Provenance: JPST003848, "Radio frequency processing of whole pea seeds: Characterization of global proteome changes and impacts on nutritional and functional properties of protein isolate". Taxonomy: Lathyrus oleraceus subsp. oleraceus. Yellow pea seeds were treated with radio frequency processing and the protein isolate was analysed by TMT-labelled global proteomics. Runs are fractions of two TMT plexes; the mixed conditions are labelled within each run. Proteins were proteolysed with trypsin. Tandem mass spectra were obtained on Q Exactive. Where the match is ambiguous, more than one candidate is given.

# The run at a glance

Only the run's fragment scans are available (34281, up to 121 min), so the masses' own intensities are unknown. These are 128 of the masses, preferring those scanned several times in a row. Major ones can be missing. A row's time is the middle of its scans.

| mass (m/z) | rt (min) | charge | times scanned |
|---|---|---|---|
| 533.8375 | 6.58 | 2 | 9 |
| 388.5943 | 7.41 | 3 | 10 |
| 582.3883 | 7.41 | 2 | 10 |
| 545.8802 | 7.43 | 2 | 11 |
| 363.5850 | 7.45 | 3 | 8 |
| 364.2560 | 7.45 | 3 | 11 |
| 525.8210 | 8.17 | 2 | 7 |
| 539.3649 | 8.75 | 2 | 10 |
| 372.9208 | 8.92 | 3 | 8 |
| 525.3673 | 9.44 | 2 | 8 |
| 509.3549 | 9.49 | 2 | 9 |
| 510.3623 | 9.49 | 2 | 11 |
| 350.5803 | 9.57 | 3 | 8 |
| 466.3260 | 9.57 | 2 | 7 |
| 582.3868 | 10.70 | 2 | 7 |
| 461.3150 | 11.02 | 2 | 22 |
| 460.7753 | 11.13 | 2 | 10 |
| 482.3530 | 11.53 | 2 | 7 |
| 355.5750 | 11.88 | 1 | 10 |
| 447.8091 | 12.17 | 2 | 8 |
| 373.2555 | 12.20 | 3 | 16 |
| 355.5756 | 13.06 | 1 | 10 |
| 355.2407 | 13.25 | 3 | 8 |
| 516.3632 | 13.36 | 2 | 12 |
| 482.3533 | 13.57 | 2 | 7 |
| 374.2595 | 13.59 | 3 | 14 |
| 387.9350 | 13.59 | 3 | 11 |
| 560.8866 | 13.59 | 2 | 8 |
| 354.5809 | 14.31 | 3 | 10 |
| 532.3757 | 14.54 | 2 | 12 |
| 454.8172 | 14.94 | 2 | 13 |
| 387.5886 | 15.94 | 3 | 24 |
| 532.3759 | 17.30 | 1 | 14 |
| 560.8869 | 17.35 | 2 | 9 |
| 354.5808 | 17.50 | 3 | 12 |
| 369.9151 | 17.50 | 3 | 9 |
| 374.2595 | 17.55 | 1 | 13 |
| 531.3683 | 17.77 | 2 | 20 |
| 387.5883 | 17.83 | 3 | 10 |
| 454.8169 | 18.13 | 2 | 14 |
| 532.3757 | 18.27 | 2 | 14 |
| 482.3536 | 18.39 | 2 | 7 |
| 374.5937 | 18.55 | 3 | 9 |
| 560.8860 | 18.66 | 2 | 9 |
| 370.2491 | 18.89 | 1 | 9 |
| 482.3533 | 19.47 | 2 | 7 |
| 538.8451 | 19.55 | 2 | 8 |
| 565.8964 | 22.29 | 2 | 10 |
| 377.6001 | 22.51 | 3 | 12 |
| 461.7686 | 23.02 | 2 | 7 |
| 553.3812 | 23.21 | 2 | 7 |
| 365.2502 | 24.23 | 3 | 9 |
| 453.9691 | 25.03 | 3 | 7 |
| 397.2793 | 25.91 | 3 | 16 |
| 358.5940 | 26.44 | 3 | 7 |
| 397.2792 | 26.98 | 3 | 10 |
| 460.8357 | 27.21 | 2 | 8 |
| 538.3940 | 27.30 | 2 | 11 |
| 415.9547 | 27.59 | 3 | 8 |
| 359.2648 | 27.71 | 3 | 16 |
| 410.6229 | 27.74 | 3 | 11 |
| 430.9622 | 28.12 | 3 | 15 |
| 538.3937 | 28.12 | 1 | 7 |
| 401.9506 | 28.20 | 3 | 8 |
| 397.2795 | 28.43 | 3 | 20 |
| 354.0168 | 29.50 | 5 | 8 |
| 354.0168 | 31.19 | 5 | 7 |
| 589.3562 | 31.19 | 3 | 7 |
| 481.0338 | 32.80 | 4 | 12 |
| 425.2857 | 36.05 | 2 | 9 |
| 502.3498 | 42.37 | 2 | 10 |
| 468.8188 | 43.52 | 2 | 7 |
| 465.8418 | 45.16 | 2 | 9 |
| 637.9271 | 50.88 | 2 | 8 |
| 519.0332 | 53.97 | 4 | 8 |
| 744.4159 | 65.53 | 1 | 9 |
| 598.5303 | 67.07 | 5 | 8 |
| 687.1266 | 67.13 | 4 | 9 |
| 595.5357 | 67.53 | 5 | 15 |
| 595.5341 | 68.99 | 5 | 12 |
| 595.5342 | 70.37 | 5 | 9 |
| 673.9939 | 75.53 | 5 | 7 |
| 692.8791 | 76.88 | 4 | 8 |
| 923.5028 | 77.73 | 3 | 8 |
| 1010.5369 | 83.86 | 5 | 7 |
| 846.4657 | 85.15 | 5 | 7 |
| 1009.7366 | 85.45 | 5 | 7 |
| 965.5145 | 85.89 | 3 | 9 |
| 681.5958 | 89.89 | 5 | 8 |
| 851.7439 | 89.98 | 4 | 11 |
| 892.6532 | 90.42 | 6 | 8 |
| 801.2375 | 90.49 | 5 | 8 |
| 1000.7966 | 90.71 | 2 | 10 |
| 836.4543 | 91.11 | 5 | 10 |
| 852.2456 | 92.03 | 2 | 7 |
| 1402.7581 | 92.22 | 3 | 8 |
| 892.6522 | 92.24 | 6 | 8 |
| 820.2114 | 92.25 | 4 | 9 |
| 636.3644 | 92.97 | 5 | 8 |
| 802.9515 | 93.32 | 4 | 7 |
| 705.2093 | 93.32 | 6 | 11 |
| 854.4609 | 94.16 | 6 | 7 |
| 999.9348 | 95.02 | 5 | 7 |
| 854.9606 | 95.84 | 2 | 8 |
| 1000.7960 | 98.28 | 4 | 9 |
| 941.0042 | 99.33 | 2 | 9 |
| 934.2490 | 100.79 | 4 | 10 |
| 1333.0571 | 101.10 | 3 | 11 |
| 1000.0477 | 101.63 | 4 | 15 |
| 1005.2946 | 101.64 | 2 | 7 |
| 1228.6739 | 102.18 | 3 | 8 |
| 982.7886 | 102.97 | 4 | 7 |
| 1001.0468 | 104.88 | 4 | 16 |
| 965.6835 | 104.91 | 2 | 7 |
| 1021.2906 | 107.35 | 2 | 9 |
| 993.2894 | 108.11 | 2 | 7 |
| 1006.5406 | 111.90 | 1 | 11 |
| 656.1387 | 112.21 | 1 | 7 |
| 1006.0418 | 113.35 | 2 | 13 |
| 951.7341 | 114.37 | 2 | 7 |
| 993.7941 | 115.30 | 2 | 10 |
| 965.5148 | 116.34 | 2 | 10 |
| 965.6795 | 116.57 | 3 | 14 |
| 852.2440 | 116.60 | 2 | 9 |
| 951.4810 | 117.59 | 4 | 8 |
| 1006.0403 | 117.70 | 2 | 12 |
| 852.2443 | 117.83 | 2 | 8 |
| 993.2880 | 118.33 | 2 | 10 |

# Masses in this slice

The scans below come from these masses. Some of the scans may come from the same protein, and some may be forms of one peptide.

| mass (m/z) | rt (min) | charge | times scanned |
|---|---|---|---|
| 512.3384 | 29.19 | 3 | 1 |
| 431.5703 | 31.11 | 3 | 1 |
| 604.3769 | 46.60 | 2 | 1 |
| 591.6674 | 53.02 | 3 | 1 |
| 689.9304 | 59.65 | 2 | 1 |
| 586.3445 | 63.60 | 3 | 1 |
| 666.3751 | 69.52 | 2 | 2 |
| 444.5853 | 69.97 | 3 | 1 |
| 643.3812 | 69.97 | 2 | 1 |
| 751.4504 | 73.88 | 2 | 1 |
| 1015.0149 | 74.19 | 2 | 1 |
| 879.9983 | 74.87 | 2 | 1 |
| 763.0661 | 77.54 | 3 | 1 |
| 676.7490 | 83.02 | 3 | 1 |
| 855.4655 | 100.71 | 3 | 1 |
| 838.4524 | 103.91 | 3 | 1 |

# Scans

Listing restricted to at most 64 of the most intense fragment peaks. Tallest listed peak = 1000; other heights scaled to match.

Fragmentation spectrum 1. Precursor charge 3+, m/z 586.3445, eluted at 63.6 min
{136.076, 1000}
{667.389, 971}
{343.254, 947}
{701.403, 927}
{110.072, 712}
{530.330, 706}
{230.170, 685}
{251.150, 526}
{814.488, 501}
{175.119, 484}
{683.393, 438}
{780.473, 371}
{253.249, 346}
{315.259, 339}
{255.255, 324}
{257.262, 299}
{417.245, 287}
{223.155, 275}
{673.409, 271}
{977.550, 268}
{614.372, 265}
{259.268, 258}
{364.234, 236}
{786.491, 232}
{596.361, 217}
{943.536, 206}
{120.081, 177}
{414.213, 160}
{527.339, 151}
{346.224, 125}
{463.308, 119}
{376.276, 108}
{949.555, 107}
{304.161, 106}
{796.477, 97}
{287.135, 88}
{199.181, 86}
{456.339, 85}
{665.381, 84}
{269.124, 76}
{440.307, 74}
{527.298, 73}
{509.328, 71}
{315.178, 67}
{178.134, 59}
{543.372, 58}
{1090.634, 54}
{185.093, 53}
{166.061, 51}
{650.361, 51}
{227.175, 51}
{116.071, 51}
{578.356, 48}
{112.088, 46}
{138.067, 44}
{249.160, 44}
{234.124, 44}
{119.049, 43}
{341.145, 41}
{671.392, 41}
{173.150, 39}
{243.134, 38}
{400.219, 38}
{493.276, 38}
ID: (tmt)-LPSSSLYLHLIER (99%)
Peak identities: Imm-H (110.072) | Imm-R-NH3 (112.088) | Imm-Y (136.076) | y1 (175.119) | internal PS (185.093) | internal LI-CO (199.181) | internal LH-CO (223.155) | internal LI (227.175) | cleaved tag (230.170) | internal IE (243.134) | internal LH (251.150) | y2-NH3 (287.135) | y2 (304.161) | a1 (315.259) | b1 (343.254) | internal LHL (364.234) | y3-NH3 (400.219) | internal YLH (414.213) | y3 (417.245) | b2 (440.307) | internal HLIE (493.276) | b3-H2O (509.328) | internal LYLH (527.298) | b3 (527.339) | y4 (530.330) | b4-H2O (596.361) | b4 (614.372) | y5-NH3 (650.361) | y5 (667.389) | a5 (673.409) | b5-H2O (683.393) | b5 (701.403) | y6 (780.473) | a6 (786.491) | b6-H2O (796.477) | b6 (814.488) | y7 (943.536) | a7 (949.555) | b7 (977.550) | b8 (1090.634)

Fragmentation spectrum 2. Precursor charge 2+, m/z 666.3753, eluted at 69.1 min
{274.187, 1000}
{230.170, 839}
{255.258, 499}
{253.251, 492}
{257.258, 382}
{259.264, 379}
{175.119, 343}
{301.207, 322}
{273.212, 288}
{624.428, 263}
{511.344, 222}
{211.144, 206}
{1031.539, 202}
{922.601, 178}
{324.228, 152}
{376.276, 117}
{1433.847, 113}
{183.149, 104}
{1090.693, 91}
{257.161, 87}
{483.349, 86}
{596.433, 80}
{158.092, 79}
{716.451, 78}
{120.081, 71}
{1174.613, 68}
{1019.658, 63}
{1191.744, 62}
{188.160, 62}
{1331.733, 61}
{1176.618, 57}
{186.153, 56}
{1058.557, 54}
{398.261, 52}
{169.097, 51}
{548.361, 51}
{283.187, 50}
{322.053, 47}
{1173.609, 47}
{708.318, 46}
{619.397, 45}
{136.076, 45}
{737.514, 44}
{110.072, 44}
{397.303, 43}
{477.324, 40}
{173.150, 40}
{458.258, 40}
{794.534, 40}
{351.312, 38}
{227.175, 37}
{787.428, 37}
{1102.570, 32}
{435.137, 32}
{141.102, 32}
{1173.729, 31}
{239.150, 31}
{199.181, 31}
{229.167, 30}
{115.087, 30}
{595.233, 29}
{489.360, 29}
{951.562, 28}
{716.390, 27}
ID: [+229.1629]-APLLLGC[+45.9877]DVR (60%); [+229.1629]-APLLIGC[+45.9877]DVR (30%)
Mass alone cannot separate the I and L versions.
Peak identities for the first candidate: y1-NH3 (158.092) | y1 (175.119) | cleaved tag (230.170) | y2-NH3 (257.161) | a1 (273.212) | y2 (274.187) | b1 (301.207) | internal GC[+45.9877]D (322.053) | internal PLL (324.228) | b2 (398.261) | internal LGC[+45.9877]D (435.137) | a3 (483.349) | b3 (511.344) | y5 (595.233) | a4 (596.433) | b4 (624.428) | y6 (708.318) | b5 (737.514) | b6 (794.534) | y9 (1031.539) | b8 (1058.557) | p (1331.733)
Likely also present: (tmt)-RIPVINPATQNIIGDIPAATK(tmt) [z=4] - y1 (376.276) | y2 (477.324) | y3 (548.361) | y4 (619.397) | y5 (716.451) | b6 (922.601) | b7 (1019.658) | b8 (1090.693) | b9 (1191.744) | b11 (1433.847)

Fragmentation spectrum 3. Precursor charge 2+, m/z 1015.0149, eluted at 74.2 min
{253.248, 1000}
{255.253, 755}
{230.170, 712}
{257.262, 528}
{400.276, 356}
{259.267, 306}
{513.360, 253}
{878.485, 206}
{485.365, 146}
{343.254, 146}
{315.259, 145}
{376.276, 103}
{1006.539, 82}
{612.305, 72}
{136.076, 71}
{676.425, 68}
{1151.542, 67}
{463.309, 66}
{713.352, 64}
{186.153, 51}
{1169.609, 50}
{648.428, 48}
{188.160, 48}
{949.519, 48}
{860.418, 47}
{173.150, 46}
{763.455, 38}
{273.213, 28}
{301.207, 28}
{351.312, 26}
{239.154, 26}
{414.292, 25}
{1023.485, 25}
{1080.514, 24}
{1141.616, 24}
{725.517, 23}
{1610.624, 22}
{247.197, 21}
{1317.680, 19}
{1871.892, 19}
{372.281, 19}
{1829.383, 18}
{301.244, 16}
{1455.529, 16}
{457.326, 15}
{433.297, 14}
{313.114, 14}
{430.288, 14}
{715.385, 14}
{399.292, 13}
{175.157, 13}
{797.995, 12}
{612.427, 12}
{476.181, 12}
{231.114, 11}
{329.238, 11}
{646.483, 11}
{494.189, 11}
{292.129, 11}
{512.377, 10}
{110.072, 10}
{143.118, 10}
ID: [+229.1629]-LGIYSDAGYFTC[+45.9877]SK[+229.1629] (90%)
Peak identities: Imm-Y (136.076) | cleaved tag (230.170) | internal AGY (292.129) | a1 (315.259) | b1 (343.254) | a2 (372.281) | y1 (376.276) | b2 (400.276) | y2 (463.309) | a3 (485.365) | b3 (513.360) | y3 (612.305) | a4 (648.428) | b4 (676.425) | y4 (713.352) | b5 (763.455) | y5 (860.418) | b6 (878.485) | b7 (949.519) | b8 (1006.539) | y6 (1023.485) | y7 (1080.514) | a9 (1141.616) | y8 (1151.542) | b9 (1169.609)

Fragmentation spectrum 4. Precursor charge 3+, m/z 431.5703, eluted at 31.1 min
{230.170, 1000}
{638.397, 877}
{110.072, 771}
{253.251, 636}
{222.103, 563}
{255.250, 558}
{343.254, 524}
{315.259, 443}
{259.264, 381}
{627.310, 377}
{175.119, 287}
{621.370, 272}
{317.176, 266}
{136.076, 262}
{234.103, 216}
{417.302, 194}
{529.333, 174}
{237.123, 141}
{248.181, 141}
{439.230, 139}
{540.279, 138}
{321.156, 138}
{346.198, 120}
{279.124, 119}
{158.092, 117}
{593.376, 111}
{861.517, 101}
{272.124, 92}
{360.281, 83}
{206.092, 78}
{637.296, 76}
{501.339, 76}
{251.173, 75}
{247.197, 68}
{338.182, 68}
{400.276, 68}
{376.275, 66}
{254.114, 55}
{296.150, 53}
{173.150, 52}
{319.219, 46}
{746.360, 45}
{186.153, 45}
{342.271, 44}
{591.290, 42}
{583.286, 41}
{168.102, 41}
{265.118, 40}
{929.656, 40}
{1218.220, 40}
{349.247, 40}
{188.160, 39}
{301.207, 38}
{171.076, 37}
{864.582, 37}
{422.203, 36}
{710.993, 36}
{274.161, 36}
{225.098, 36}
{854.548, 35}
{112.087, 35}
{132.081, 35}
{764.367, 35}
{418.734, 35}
ID: (tmt)-IWHSTTYR (99%)
Peak identities: Imm-H (110.072) | Imm-R-NH3 (112.087) | Imm-Y (136.076) | y1-NH3 (158.092) | y1 (175.119) | internal HS (225.098) | cleaved tag (230.170) | internal TY-CO (237.123) | internal TY (265.118) | a1 (315.259) | y2-NH3 (321.156) | y2 (338.182) | b1 (343.254) | b5-H2O^2+ (418.734) | y3-NH3 (422.203) | y3 (439.230) | a2 (501.339) | b2 (529.333) | y4 (540.279) | y5 (627.310) | a3 (638.397) | y6-H2O (746.360) | y6 (764.367)

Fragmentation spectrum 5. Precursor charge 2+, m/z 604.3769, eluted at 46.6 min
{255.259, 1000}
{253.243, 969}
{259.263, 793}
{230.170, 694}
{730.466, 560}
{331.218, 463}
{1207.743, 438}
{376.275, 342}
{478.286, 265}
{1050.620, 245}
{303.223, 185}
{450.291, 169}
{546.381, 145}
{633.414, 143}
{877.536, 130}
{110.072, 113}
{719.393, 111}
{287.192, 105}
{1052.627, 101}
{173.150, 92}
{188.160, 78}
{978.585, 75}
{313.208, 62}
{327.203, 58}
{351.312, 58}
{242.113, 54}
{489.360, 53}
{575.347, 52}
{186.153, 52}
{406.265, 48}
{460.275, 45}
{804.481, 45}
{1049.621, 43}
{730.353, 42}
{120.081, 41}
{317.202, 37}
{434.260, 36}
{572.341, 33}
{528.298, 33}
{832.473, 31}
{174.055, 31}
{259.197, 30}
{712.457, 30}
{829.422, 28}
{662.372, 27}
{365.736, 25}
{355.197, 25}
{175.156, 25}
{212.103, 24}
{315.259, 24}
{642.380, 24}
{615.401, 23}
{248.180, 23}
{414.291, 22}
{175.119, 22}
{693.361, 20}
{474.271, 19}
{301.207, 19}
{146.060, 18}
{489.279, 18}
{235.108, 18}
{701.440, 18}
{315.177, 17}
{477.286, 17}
ID: (tmt)-TFPSGIK(tmt) (99%)
Peak identities: Imm-F (120.081) | cleaved tag (230.170) | internal PSG (242.113) | a1 (303.223) | b1 (331.218) | internal PSGI (355.197) | y5^2+ (365.736) | y1 (376.275) | a2 (450.291) | b2-H2O (460.275) | b2 (478.286) | y2 (489.360) | y3 (546.381) | y4-H2O (615.401) | y4 (633.414) | b4 (662.372) | y5-H2O (712.457) | b5 (719.393) | y5 (730.466) | a6 (804.481) | b6 (832.473) | y6 (877.536) | p (1207.743)

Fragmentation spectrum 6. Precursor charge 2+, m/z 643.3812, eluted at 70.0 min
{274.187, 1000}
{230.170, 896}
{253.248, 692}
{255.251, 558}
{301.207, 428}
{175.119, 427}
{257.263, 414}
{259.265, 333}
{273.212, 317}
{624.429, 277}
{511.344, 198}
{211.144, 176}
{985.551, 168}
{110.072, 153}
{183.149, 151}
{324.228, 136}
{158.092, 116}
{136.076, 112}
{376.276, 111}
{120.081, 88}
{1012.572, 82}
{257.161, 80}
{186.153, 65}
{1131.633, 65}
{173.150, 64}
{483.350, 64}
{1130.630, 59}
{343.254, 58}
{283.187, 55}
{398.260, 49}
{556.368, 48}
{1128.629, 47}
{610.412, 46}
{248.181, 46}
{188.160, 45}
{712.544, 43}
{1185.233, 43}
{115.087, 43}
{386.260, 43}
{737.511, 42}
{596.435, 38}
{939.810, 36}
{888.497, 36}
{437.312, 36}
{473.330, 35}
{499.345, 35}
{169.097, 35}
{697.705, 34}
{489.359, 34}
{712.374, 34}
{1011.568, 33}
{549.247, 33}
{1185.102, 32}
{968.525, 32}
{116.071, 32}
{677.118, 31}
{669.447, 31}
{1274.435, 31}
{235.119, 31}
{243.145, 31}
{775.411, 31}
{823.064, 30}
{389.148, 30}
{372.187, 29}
ID: [+229.1629]-APLLLGCDVR (85%)
Peak identities: y1-NH3 (158.092) | y1 (175.119) | cleaved tag (230.170) | y2-NH3 (257.161) | a1 (273.212) | y2 (274.187) | b1 (301.207) | internal PLL (324.228) | y3-NH3 (372.187) | internal LGCD (389.148) | b2 (398.260) | internal PLLL (437.312) | a3 (483.350) | b3 (511.344) | y5 (549.247) | a4 (596.435) | b4 (624.429) | b5 (737.511) | y7 (775.411) | y8 (888.497) | y9-NH3 (968.525) | y9 (985.551) | b8 (1012.572)

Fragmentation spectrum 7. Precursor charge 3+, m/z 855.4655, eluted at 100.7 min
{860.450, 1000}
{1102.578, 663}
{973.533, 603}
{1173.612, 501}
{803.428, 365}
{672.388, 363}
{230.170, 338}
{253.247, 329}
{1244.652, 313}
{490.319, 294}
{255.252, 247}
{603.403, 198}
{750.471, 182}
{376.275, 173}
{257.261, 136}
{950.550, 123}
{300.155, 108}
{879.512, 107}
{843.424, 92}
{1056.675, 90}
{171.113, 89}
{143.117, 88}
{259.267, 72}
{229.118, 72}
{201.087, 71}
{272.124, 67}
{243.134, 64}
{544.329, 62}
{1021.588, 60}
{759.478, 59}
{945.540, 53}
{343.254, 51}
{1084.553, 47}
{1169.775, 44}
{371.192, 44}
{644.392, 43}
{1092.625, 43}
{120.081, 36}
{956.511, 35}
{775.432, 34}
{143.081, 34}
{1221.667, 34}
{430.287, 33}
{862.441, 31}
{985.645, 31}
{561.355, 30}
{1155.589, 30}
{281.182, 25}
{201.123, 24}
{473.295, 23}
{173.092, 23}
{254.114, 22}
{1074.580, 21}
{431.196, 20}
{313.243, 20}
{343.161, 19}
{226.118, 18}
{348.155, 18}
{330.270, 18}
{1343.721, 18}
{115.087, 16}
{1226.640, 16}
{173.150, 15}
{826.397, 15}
ID: (tmt)-LSNQMGLEAAVEAAAEFLNK(tmt) (99%)
Peak identities: internal AA-CO (115.087) | Imm-F (120.081) | internal AA (143.081) | internal GL-CO (143.117) | internal GL (171.113) | internal EA-CO (173.092) | internal EA (201.087) | internal VE-CO (201.123) | internal VE (229.118) | cleaved tag (230.170) | internal LE (243.134) | internal EAA-H2O (254.114) | internal EAA (272.124) | internal GLE (300.155) | internal EAAA (343.161) | b1 (343.254) | internal AEF (348.155) | internal GLEA (371.192) | y1 (376.275) | b2 (430.287) | internal MGLE (431.196) | y2-NH3 (473.295) | y2 (490.319) | b3 (544.329) | y3 (603.403) | a4 (644.392) | b4 (672.388) | y4 (750.471) | a5 (775.432) | b5 (803.428) | b6-NH3 (843.424) | b6 (860.450) | y5 (879.512) | a7 (945.540) | y6 (950.550) | b7-NH3 (956.511) | b7 (973.533) | y7 (1021.588) | a8 (1074.580) | y8 (1092.625) | b8 (1102.578) | b9 (1173.612) | y9 (1221.667) | b10-H2O (1226.640) | b10 (1244.652) | b11 (1343.721)

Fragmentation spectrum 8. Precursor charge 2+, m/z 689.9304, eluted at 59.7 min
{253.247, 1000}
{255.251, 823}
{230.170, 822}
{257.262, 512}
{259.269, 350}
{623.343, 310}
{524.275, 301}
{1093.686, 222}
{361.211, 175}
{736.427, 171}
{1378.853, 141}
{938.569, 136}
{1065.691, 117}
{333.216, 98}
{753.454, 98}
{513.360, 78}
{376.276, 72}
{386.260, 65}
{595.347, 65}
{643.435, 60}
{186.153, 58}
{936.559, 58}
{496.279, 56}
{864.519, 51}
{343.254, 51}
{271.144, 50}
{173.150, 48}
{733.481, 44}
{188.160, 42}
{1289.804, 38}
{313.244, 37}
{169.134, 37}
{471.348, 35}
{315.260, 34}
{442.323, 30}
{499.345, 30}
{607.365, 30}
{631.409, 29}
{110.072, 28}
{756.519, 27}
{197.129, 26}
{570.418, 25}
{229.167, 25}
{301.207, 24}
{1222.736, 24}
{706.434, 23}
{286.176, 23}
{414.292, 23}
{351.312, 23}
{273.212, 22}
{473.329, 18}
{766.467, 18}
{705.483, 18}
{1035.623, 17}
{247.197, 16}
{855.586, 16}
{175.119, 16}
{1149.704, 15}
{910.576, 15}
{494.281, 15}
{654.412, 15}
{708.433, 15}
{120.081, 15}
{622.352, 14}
ID: (tmt)-MYVLK(tmt)PVA (99%)
Peak identities: cleaved tag (230.170) | y3 (286.176) | a1 (333.216) | b1 (361.211) | a2 (496.279) | b2 (524.275) | internal VLK(tmt) (570.418) | a3 (595.347) | b3 (623.343) | y4 (643.435) | a4 (708.433) | internal YVLK(tmt) (733.481) | b4 (736.427) | y5 (756.519) | y6 (855.586) | a5 (1065.691) | b5 (1093.686) | b7 (1289.804) | p (1378.853)

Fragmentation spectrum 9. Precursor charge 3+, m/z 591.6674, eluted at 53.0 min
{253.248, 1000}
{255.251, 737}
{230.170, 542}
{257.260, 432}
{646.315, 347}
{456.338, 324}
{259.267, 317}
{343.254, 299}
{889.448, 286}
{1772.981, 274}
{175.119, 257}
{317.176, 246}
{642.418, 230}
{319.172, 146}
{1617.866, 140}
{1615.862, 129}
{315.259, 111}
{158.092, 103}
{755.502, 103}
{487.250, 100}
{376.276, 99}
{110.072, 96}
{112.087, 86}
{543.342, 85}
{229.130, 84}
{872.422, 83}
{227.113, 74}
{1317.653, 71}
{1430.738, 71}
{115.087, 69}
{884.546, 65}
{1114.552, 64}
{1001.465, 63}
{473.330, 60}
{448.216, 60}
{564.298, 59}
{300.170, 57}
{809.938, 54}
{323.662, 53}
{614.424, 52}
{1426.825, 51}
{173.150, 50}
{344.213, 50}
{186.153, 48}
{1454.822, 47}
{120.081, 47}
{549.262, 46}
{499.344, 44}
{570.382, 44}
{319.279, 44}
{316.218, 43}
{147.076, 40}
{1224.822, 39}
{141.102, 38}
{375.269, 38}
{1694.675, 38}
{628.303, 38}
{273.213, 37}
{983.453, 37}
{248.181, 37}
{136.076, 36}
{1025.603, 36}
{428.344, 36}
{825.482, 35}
ID: (tmt)-LIWLESRPTESGR (99%)
Peak identities: Imm-R-NH3 (112.087) | y1-NH3 (158.092) | y1 (175.119) | cleaved tag (230.170) | a1 (315.259) | y3 (319.172) | y6^2+ (323.662) | b1 (343.254) | a2 (428.344) | y4 (448.216) | b2 (456.338) | y5 (549.262) | a3 (614.424) | y6-H2O (628.303) | b3 (642.418) | y6 (646.315) | b4 (755.502) | y8-NH3 (872.422) | b5 (884.546) | y8 (889.448) | y9-NH3 (1001.465) | y10-NH3 (1114.552) | y11 (1317.653) | a10 (1426.825) | y12 (1430.738) | b10 (1454.822) | p (1772.981)

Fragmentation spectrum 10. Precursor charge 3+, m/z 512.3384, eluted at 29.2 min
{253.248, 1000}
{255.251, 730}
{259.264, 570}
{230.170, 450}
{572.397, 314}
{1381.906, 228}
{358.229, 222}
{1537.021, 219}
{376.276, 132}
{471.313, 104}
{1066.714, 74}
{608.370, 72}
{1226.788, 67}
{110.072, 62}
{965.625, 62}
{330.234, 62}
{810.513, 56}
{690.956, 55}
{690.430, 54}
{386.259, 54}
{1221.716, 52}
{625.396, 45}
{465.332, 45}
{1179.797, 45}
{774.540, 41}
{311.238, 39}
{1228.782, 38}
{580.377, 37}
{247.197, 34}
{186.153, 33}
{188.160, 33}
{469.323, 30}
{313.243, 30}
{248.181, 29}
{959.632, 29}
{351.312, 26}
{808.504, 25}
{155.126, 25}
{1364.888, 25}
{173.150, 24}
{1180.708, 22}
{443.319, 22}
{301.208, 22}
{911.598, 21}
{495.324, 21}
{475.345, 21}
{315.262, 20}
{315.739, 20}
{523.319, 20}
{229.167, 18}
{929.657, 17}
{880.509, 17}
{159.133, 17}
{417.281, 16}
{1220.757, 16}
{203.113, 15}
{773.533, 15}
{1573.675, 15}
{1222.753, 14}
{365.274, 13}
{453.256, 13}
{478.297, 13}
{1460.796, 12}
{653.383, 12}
ID: none found

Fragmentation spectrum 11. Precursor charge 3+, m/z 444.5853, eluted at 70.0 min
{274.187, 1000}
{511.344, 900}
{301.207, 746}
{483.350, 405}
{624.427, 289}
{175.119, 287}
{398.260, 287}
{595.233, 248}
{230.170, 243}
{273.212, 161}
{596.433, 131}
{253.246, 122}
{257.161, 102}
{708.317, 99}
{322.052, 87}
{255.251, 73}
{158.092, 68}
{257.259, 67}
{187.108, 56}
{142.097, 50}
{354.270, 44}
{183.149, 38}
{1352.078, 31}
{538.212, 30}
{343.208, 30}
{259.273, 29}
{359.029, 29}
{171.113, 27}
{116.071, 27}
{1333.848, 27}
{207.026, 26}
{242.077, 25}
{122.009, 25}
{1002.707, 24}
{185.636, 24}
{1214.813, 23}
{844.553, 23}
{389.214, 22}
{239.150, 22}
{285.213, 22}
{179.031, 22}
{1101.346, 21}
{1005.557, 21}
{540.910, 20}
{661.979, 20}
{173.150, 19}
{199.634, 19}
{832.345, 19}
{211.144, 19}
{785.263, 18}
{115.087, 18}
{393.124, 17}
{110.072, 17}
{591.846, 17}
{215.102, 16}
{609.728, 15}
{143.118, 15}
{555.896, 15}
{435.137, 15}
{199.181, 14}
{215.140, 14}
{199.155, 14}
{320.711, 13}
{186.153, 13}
Compared with scan 6, the neutral mass is about 45.99 Da heavier. Shared peaks include scan 6's b1, b2, b3, b4, y1 and y2. Shifted by that mass: scan 6's y5 to 595.233.
ID: [+229.1629]-APLLLGC[+45.9877]DVR (60%); [+229.1629]-APLLIGC[+45.9877]DVR (30%)
Mass alone cannot separate the I and L versions.
Peak identities for the first candidate: internal LG-CO (143.118) | y1-NH3 (158.092) | internal LG (171.113) | y1 (175.119) | internal GC[+45.9877]-CO (179.031) | internal PL-CO (183.149) | internal DV-CO (187.108) | internal GC[+45.9877] (207.026) | internal PL (211.144) | internal DV (215.102) | cleaved tag (230.170) | y2-NH3 (257.161) | a1 (273.212) | y2 (274.187) | b1 (301.207) | internal GC[+45.9877]D (322.052) | y3 (389.214) | b2 (398.260) | internal LGC[+45.9877]D (435.137) | a3 (483.350) | b3 (511.344) | y4 (538.212) | y5 (595.233) | a4 (596.433) | b4 (624.427) | y6 (708.317)

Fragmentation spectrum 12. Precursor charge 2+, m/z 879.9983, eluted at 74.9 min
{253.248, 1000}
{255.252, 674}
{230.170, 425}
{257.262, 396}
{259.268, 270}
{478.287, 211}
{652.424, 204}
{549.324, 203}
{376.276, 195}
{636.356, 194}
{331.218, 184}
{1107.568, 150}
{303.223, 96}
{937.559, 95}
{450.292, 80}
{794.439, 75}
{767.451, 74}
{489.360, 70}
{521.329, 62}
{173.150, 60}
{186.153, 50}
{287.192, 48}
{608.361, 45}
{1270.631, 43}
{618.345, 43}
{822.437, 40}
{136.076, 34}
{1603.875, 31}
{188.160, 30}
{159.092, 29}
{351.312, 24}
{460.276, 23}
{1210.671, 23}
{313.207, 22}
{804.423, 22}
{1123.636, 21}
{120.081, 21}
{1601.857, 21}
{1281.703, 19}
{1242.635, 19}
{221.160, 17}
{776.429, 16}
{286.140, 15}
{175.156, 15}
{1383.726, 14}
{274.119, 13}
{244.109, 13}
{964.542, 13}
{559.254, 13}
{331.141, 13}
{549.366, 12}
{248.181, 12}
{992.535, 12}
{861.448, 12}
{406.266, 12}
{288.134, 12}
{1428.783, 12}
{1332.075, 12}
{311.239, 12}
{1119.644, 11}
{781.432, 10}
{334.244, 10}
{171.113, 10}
ID: (tmt)-TFASWGIDYLK(tmt) (99%)
Peak identities: Imm-F (120.081) | Imm-Y (136.076) | Imm-W (159.092) | cleaved tag (230.170) | internal GID (286.140) | a1 (303.223) | internal SWG (331.141) | b1 (331.218) | y1 (376.276) | a2 (450.292) | b2-H2O (460.276) | b2 (478.287) | y2 (489.360) | a3 (521.329) | b3 (549.324) | a4 (608.361) | b4-H2O (618.345) | b4 (636.356) | y3 (652.424) | y4 (767.451) | a5 (794.439) | b5-H2O (804.423) | b5 (822.437) | b6-H2O (861.448) | y6 (937.559) | a7 (964.542) | b7 (992.535) | b8 (1107.568) | y7 (1123.636) | y8 (1210.671) | a9 (1242.635) | b9 (1270.631) | y9 (1281.703) | b10 (1383.726) | y10 (1428.783)

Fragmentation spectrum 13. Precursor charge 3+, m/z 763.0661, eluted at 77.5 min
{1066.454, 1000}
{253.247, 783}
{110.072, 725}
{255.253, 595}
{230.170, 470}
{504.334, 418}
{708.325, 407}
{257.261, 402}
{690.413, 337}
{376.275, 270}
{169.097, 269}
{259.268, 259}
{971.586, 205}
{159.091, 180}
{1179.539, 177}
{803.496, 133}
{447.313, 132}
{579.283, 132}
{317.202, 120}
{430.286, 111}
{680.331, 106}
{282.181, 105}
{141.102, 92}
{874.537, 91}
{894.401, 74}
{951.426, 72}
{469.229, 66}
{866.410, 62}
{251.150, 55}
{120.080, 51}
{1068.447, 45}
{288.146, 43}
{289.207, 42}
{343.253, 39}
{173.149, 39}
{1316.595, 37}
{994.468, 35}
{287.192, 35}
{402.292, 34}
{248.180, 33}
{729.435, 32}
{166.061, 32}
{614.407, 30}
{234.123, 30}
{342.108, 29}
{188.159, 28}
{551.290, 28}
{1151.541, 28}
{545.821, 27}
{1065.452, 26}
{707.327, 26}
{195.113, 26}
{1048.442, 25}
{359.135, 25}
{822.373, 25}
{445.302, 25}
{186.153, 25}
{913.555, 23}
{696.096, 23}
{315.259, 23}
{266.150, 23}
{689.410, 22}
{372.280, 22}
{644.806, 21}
ID: [+229.1629]-SLC[+45.9877]EWGDLHPALWGAK[+229.1629] (90%)
Peak identities: Imm-H (110.072) | internal PA-CO (141.102) | Imm-W (159.091) | internal PA (169.097) | cleaved tag (230.170) | internal LH (251.150) | internal PAL (282.181) | a1 (289.207) | b1 (317.202) | internal WGD (359.135) | y1 (376.275) | a2 (402.292) | b2 (430.286) | y2 (447.313) | y3 (504.334) | a3 (551.290) | b3 (579.283) | a4 (680.331) | y4 (690.413) | b10^2+ (707.327) | b4 (708.325) | y5 (803.496) | a5 (866.410) | y6 (874.537) | b5 (894.401) | b6 (951.426) | y7 (971.586) | b7-H2O (1048.442) | b7 (1066.454) | a8 (1151.541) | b8 (1179.539) | b9 (1316.595)

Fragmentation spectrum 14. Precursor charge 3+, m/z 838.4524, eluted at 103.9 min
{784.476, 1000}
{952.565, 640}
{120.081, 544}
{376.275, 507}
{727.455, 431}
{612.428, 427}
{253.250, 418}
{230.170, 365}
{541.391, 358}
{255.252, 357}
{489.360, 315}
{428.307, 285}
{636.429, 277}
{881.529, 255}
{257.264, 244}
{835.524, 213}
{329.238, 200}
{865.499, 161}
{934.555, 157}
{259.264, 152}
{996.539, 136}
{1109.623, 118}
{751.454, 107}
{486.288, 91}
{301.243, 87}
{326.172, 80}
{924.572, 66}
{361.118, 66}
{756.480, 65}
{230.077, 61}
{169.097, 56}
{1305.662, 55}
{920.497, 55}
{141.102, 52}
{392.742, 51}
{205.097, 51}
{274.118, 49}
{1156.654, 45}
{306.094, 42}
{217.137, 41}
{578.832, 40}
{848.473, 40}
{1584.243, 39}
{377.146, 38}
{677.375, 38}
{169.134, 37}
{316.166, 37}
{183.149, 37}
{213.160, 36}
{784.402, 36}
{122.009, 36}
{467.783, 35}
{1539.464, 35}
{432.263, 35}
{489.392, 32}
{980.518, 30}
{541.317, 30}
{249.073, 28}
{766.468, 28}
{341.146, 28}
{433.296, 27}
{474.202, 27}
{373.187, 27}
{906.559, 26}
ID: [+229.1629]-VVIAN[+0.9840]GPAFGC[+45.9877]VLMNDFLK[+229.1629] (90%)
Peak identities: Imm-F (120.081) | internal PA-CO (141.102) | internal PA (169.097) | internal FG (205.097) | internal VI (213.160) | internal ND (230.077) | cleaved tag (230.170) | internal C[+45.9877]V (249.073) | a1 (301.243) | internal GC[+45.9877]V (306.094) | internal PAF (316.166) | b1 (329.238) | internal AN[+0.9840]GP (341.146) | internal MND (361.118) | internal GPAF (373.187) | y1 (376.275) | internal NDF (377.146) | b2 (428.307) | internal LMND (474.202) | y2 (489.360) | b3 (541.391) | b4 (612.428) | y3 (636.429) | b5 (727.455) | y4 (751.454) | a6 (756.480) | b6-H2O (766.468) | b6 (784.476) | y5-NH3 (848.473) | y5 (865.499) | b7 (881.529) | a8 (924.572) | b8-H2O (934.555) | b8 (952.565) | y6 (996.539) | y7 (1109.623) | b10 (1156.654) | b11 (1305.662)

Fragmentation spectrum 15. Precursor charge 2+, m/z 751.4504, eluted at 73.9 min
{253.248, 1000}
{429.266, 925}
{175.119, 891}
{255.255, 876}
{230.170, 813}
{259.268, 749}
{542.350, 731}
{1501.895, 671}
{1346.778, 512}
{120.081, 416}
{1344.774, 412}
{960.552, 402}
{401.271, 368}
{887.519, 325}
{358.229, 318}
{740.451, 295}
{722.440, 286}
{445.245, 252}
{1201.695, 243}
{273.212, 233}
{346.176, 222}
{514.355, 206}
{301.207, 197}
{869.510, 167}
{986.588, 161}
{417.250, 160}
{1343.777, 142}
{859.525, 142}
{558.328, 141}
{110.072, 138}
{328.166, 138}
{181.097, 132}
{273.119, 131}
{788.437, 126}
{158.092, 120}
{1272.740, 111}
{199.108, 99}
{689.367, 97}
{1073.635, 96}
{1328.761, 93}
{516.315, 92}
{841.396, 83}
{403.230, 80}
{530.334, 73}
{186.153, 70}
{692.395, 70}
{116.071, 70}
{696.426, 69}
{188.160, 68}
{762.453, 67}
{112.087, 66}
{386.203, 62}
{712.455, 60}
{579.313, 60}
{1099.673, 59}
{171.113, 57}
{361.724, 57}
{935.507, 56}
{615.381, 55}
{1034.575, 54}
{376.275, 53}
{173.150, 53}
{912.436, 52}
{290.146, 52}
ID: (tmt)-AGALPTFVLLDR (99%)
Peak identities: Imm-R-NH3 (112.087) | Imm-F (120.081) | y1-NH3 (158.092) | internal PT-CO (171.113) | y1 (175.119) | internal PT-H2O (181.097) | internal PT (199.108) | cleaved tag (230.170) | y2-NH3 (273.119) | a1 (273.212) | y2 (290.146) | b1 (301.207) | internal PTF-H2O (328.166) | internal PTF (346.176) | b2 (358.229) | y3-NH3 (386.203) | a3 (401.271) | y3 (403.230) | b3 (429.266) | internal PTFV (445.245) | a4 (514.355) | y4 (516.315) | b4 (542.350) | internal PTFVL (558.328) | y5 (615.381) | a6 (712.455) | b6-H2O (722.440) | b6 (740.451) | y6 (762.453) | a7 (859.525) | b7-H2O (869.510) | b7 (887.519) | y8 (960.552) | b8 (986.588) | y9 (1073.635) | b9 (1099.673) | y11 (1201.695) | p (1501.895)
Likely also present: (tmt)-LSSGDVFVIPAGHPVAVK(tmt) [z=3] - y1 (376.275) | b5 (689.367) | b6 (788.437) | b7 (935.507) | b8 (1034.575)

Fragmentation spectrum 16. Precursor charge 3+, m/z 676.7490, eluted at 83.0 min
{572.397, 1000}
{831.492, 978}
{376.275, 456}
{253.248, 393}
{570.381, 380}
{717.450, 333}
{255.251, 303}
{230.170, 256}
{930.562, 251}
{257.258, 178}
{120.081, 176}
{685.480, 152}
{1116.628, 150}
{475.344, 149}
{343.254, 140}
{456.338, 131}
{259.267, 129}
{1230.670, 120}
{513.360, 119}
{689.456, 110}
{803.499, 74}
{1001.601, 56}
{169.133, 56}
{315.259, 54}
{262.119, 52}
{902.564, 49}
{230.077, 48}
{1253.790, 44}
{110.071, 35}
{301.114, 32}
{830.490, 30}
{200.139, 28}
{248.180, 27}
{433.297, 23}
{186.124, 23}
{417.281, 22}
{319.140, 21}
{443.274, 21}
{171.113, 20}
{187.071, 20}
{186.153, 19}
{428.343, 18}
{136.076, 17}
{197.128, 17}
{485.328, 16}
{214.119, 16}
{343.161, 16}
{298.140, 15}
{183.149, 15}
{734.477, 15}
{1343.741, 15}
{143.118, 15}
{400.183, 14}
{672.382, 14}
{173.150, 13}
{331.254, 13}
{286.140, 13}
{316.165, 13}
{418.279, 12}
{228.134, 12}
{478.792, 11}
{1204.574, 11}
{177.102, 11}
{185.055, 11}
ID: (tmt)-LIGGFNVADNIIPVK(tmt) (99%)
Peak identities: Imm-F (120.081) | internal IG-CO (143.118) | internal PV-CO (169.133) | internal IG (171.113) | internal NV-CO (186.124) | internal AD (187.071) | internal PV (197.128) | internal NI-CO (200.139) | internal NV (214.119) | internal NI (228.134) | internal DN (230.077) | cleaved tag (230.170) | internal FN (262.119) | internal VAD (286.140) | internal ADN (301.114) | a1 (315.259) | internal GFN (319.140) | internal DNI (343.161) | b1 (343.254) | y1 (376.275) | internal NVAD (400.183) | a2 (428.343) | b2 (456.338) | y2 (475.344) | b3 (513.360) | b4 (570.381) | y3 (572.397) | y4 (685.480) | a5 (689.456) | b5 (717.450) | a6 (803.499) | b6 (831.492) | a7 (902.564) | b7 (930.562) | b8 (1001.601) | b9 (1116.628) | b10 (1230.670) | b11 (1343.741)

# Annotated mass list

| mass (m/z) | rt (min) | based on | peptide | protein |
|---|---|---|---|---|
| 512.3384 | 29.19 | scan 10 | not assigned | - |
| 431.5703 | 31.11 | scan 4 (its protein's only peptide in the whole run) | (tmt)-IWHSTTYR | Coatomer subunit beta' (A0A9D5A0B0) (rests on one peptide) |
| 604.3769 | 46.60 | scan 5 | (tmt)-TFPSGIK(tmt) | Alpha-galactosidase (A0A9D4XZU2) |
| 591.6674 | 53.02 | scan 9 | (tmt)-LIWLESRPTESGR | Peptidase S9 prolyl oligopeptidase catalytic domain-containing protein (A0A9D4WX24) |
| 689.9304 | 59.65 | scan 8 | (tmt)-MYVLK(tmt)PVA | Alpha-galactosidase (A0A9D4XZU2) |
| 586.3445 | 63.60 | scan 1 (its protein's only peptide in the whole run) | (tmt)-LPSSSLYLHLIER | VOC domain-containing protein (A0A9D4XQY0) (rests on one peptide) |
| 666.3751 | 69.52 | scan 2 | [+229.1629]-APLLLGC[+45.9877]DVR (I or L uncertain) | Alpha-galactosidase (A0A9D4XZU2) |
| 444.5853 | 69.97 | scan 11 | [+229.1629]-APLLLGC[+45.9877]DVR (I or L uncertain) | Alpha-galactosidase (A0A9D4XZU2) |
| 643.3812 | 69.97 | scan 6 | [+229.1629]-APLLLGCDVR | Alpha-galactosidase (A0A9D4XZU2) |
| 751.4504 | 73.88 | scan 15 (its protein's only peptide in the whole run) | (tmt)-AGALPTFVLLDR | Vacuolar-sorting receptor 1 (A0A9D4WDZ6) (rests on one peptide) |
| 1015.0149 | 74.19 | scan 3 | [+229.1629]-LGIYSDAGYFTC[+45.9877]SK[+229.1629] | Alpha-galactosidase (A0A9D4XZU2) |
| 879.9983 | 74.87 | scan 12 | (tmt)-TFASWGIDYLK(tmt) | Alpha-galactosidase (A0A9D4XZU2) |
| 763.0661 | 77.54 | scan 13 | [+229.1629]-SLC[+45.9877]EWGDLHPALWGAK[+229.1629] | Alpha-galactosidase (A0A9D4XZU2) |
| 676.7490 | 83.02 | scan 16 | (tmt)-LIGGFNVADNIIPVK(tmt) | Peptidase S9 prolyl oligopeptidase catalytic domain-containing protein (A0A9D4WX24) |
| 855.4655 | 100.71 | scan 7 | (tmt)-LSNQMGLEAAVEAAAEFLNK(tmt) | pyruvate decarboxylase (A0A9D4XXQ2) |
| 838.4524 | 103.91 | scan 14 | [+229.1629]-VVIAN[+0.9840]GPAFGC[+45.9877]VLMNDFLK[+229.1629] | pyruvate decarboxylase (A0A9D4XXQ2) |

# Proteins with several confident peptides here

- Scans 2, 3, 5, 6, 8, 11, 12 and 13: 6 peptides of Alpha-galactosidase (KIW84_033899, A0A9D4XZU2). These scans cover residues 111-117, 130-143, 158-168, 200-215, 282-291 and 398-405 of its 405 residues.
- Scans 7 and 14: 2 peptides of pyruvate decarboxylase (KIW84_034119, A0A9D4XXQ2). These scans cover residues 232-251 and 355-373 of its 606 residues.
- Scans 9 and 16: 2 peptides of Peptidase S9 prolyl oligopeptidase catalytic domain-containing protein (KIW84_054972, A0A9D4WX24). These scans cover residues 111-123 and 724-738 of its 743 residues.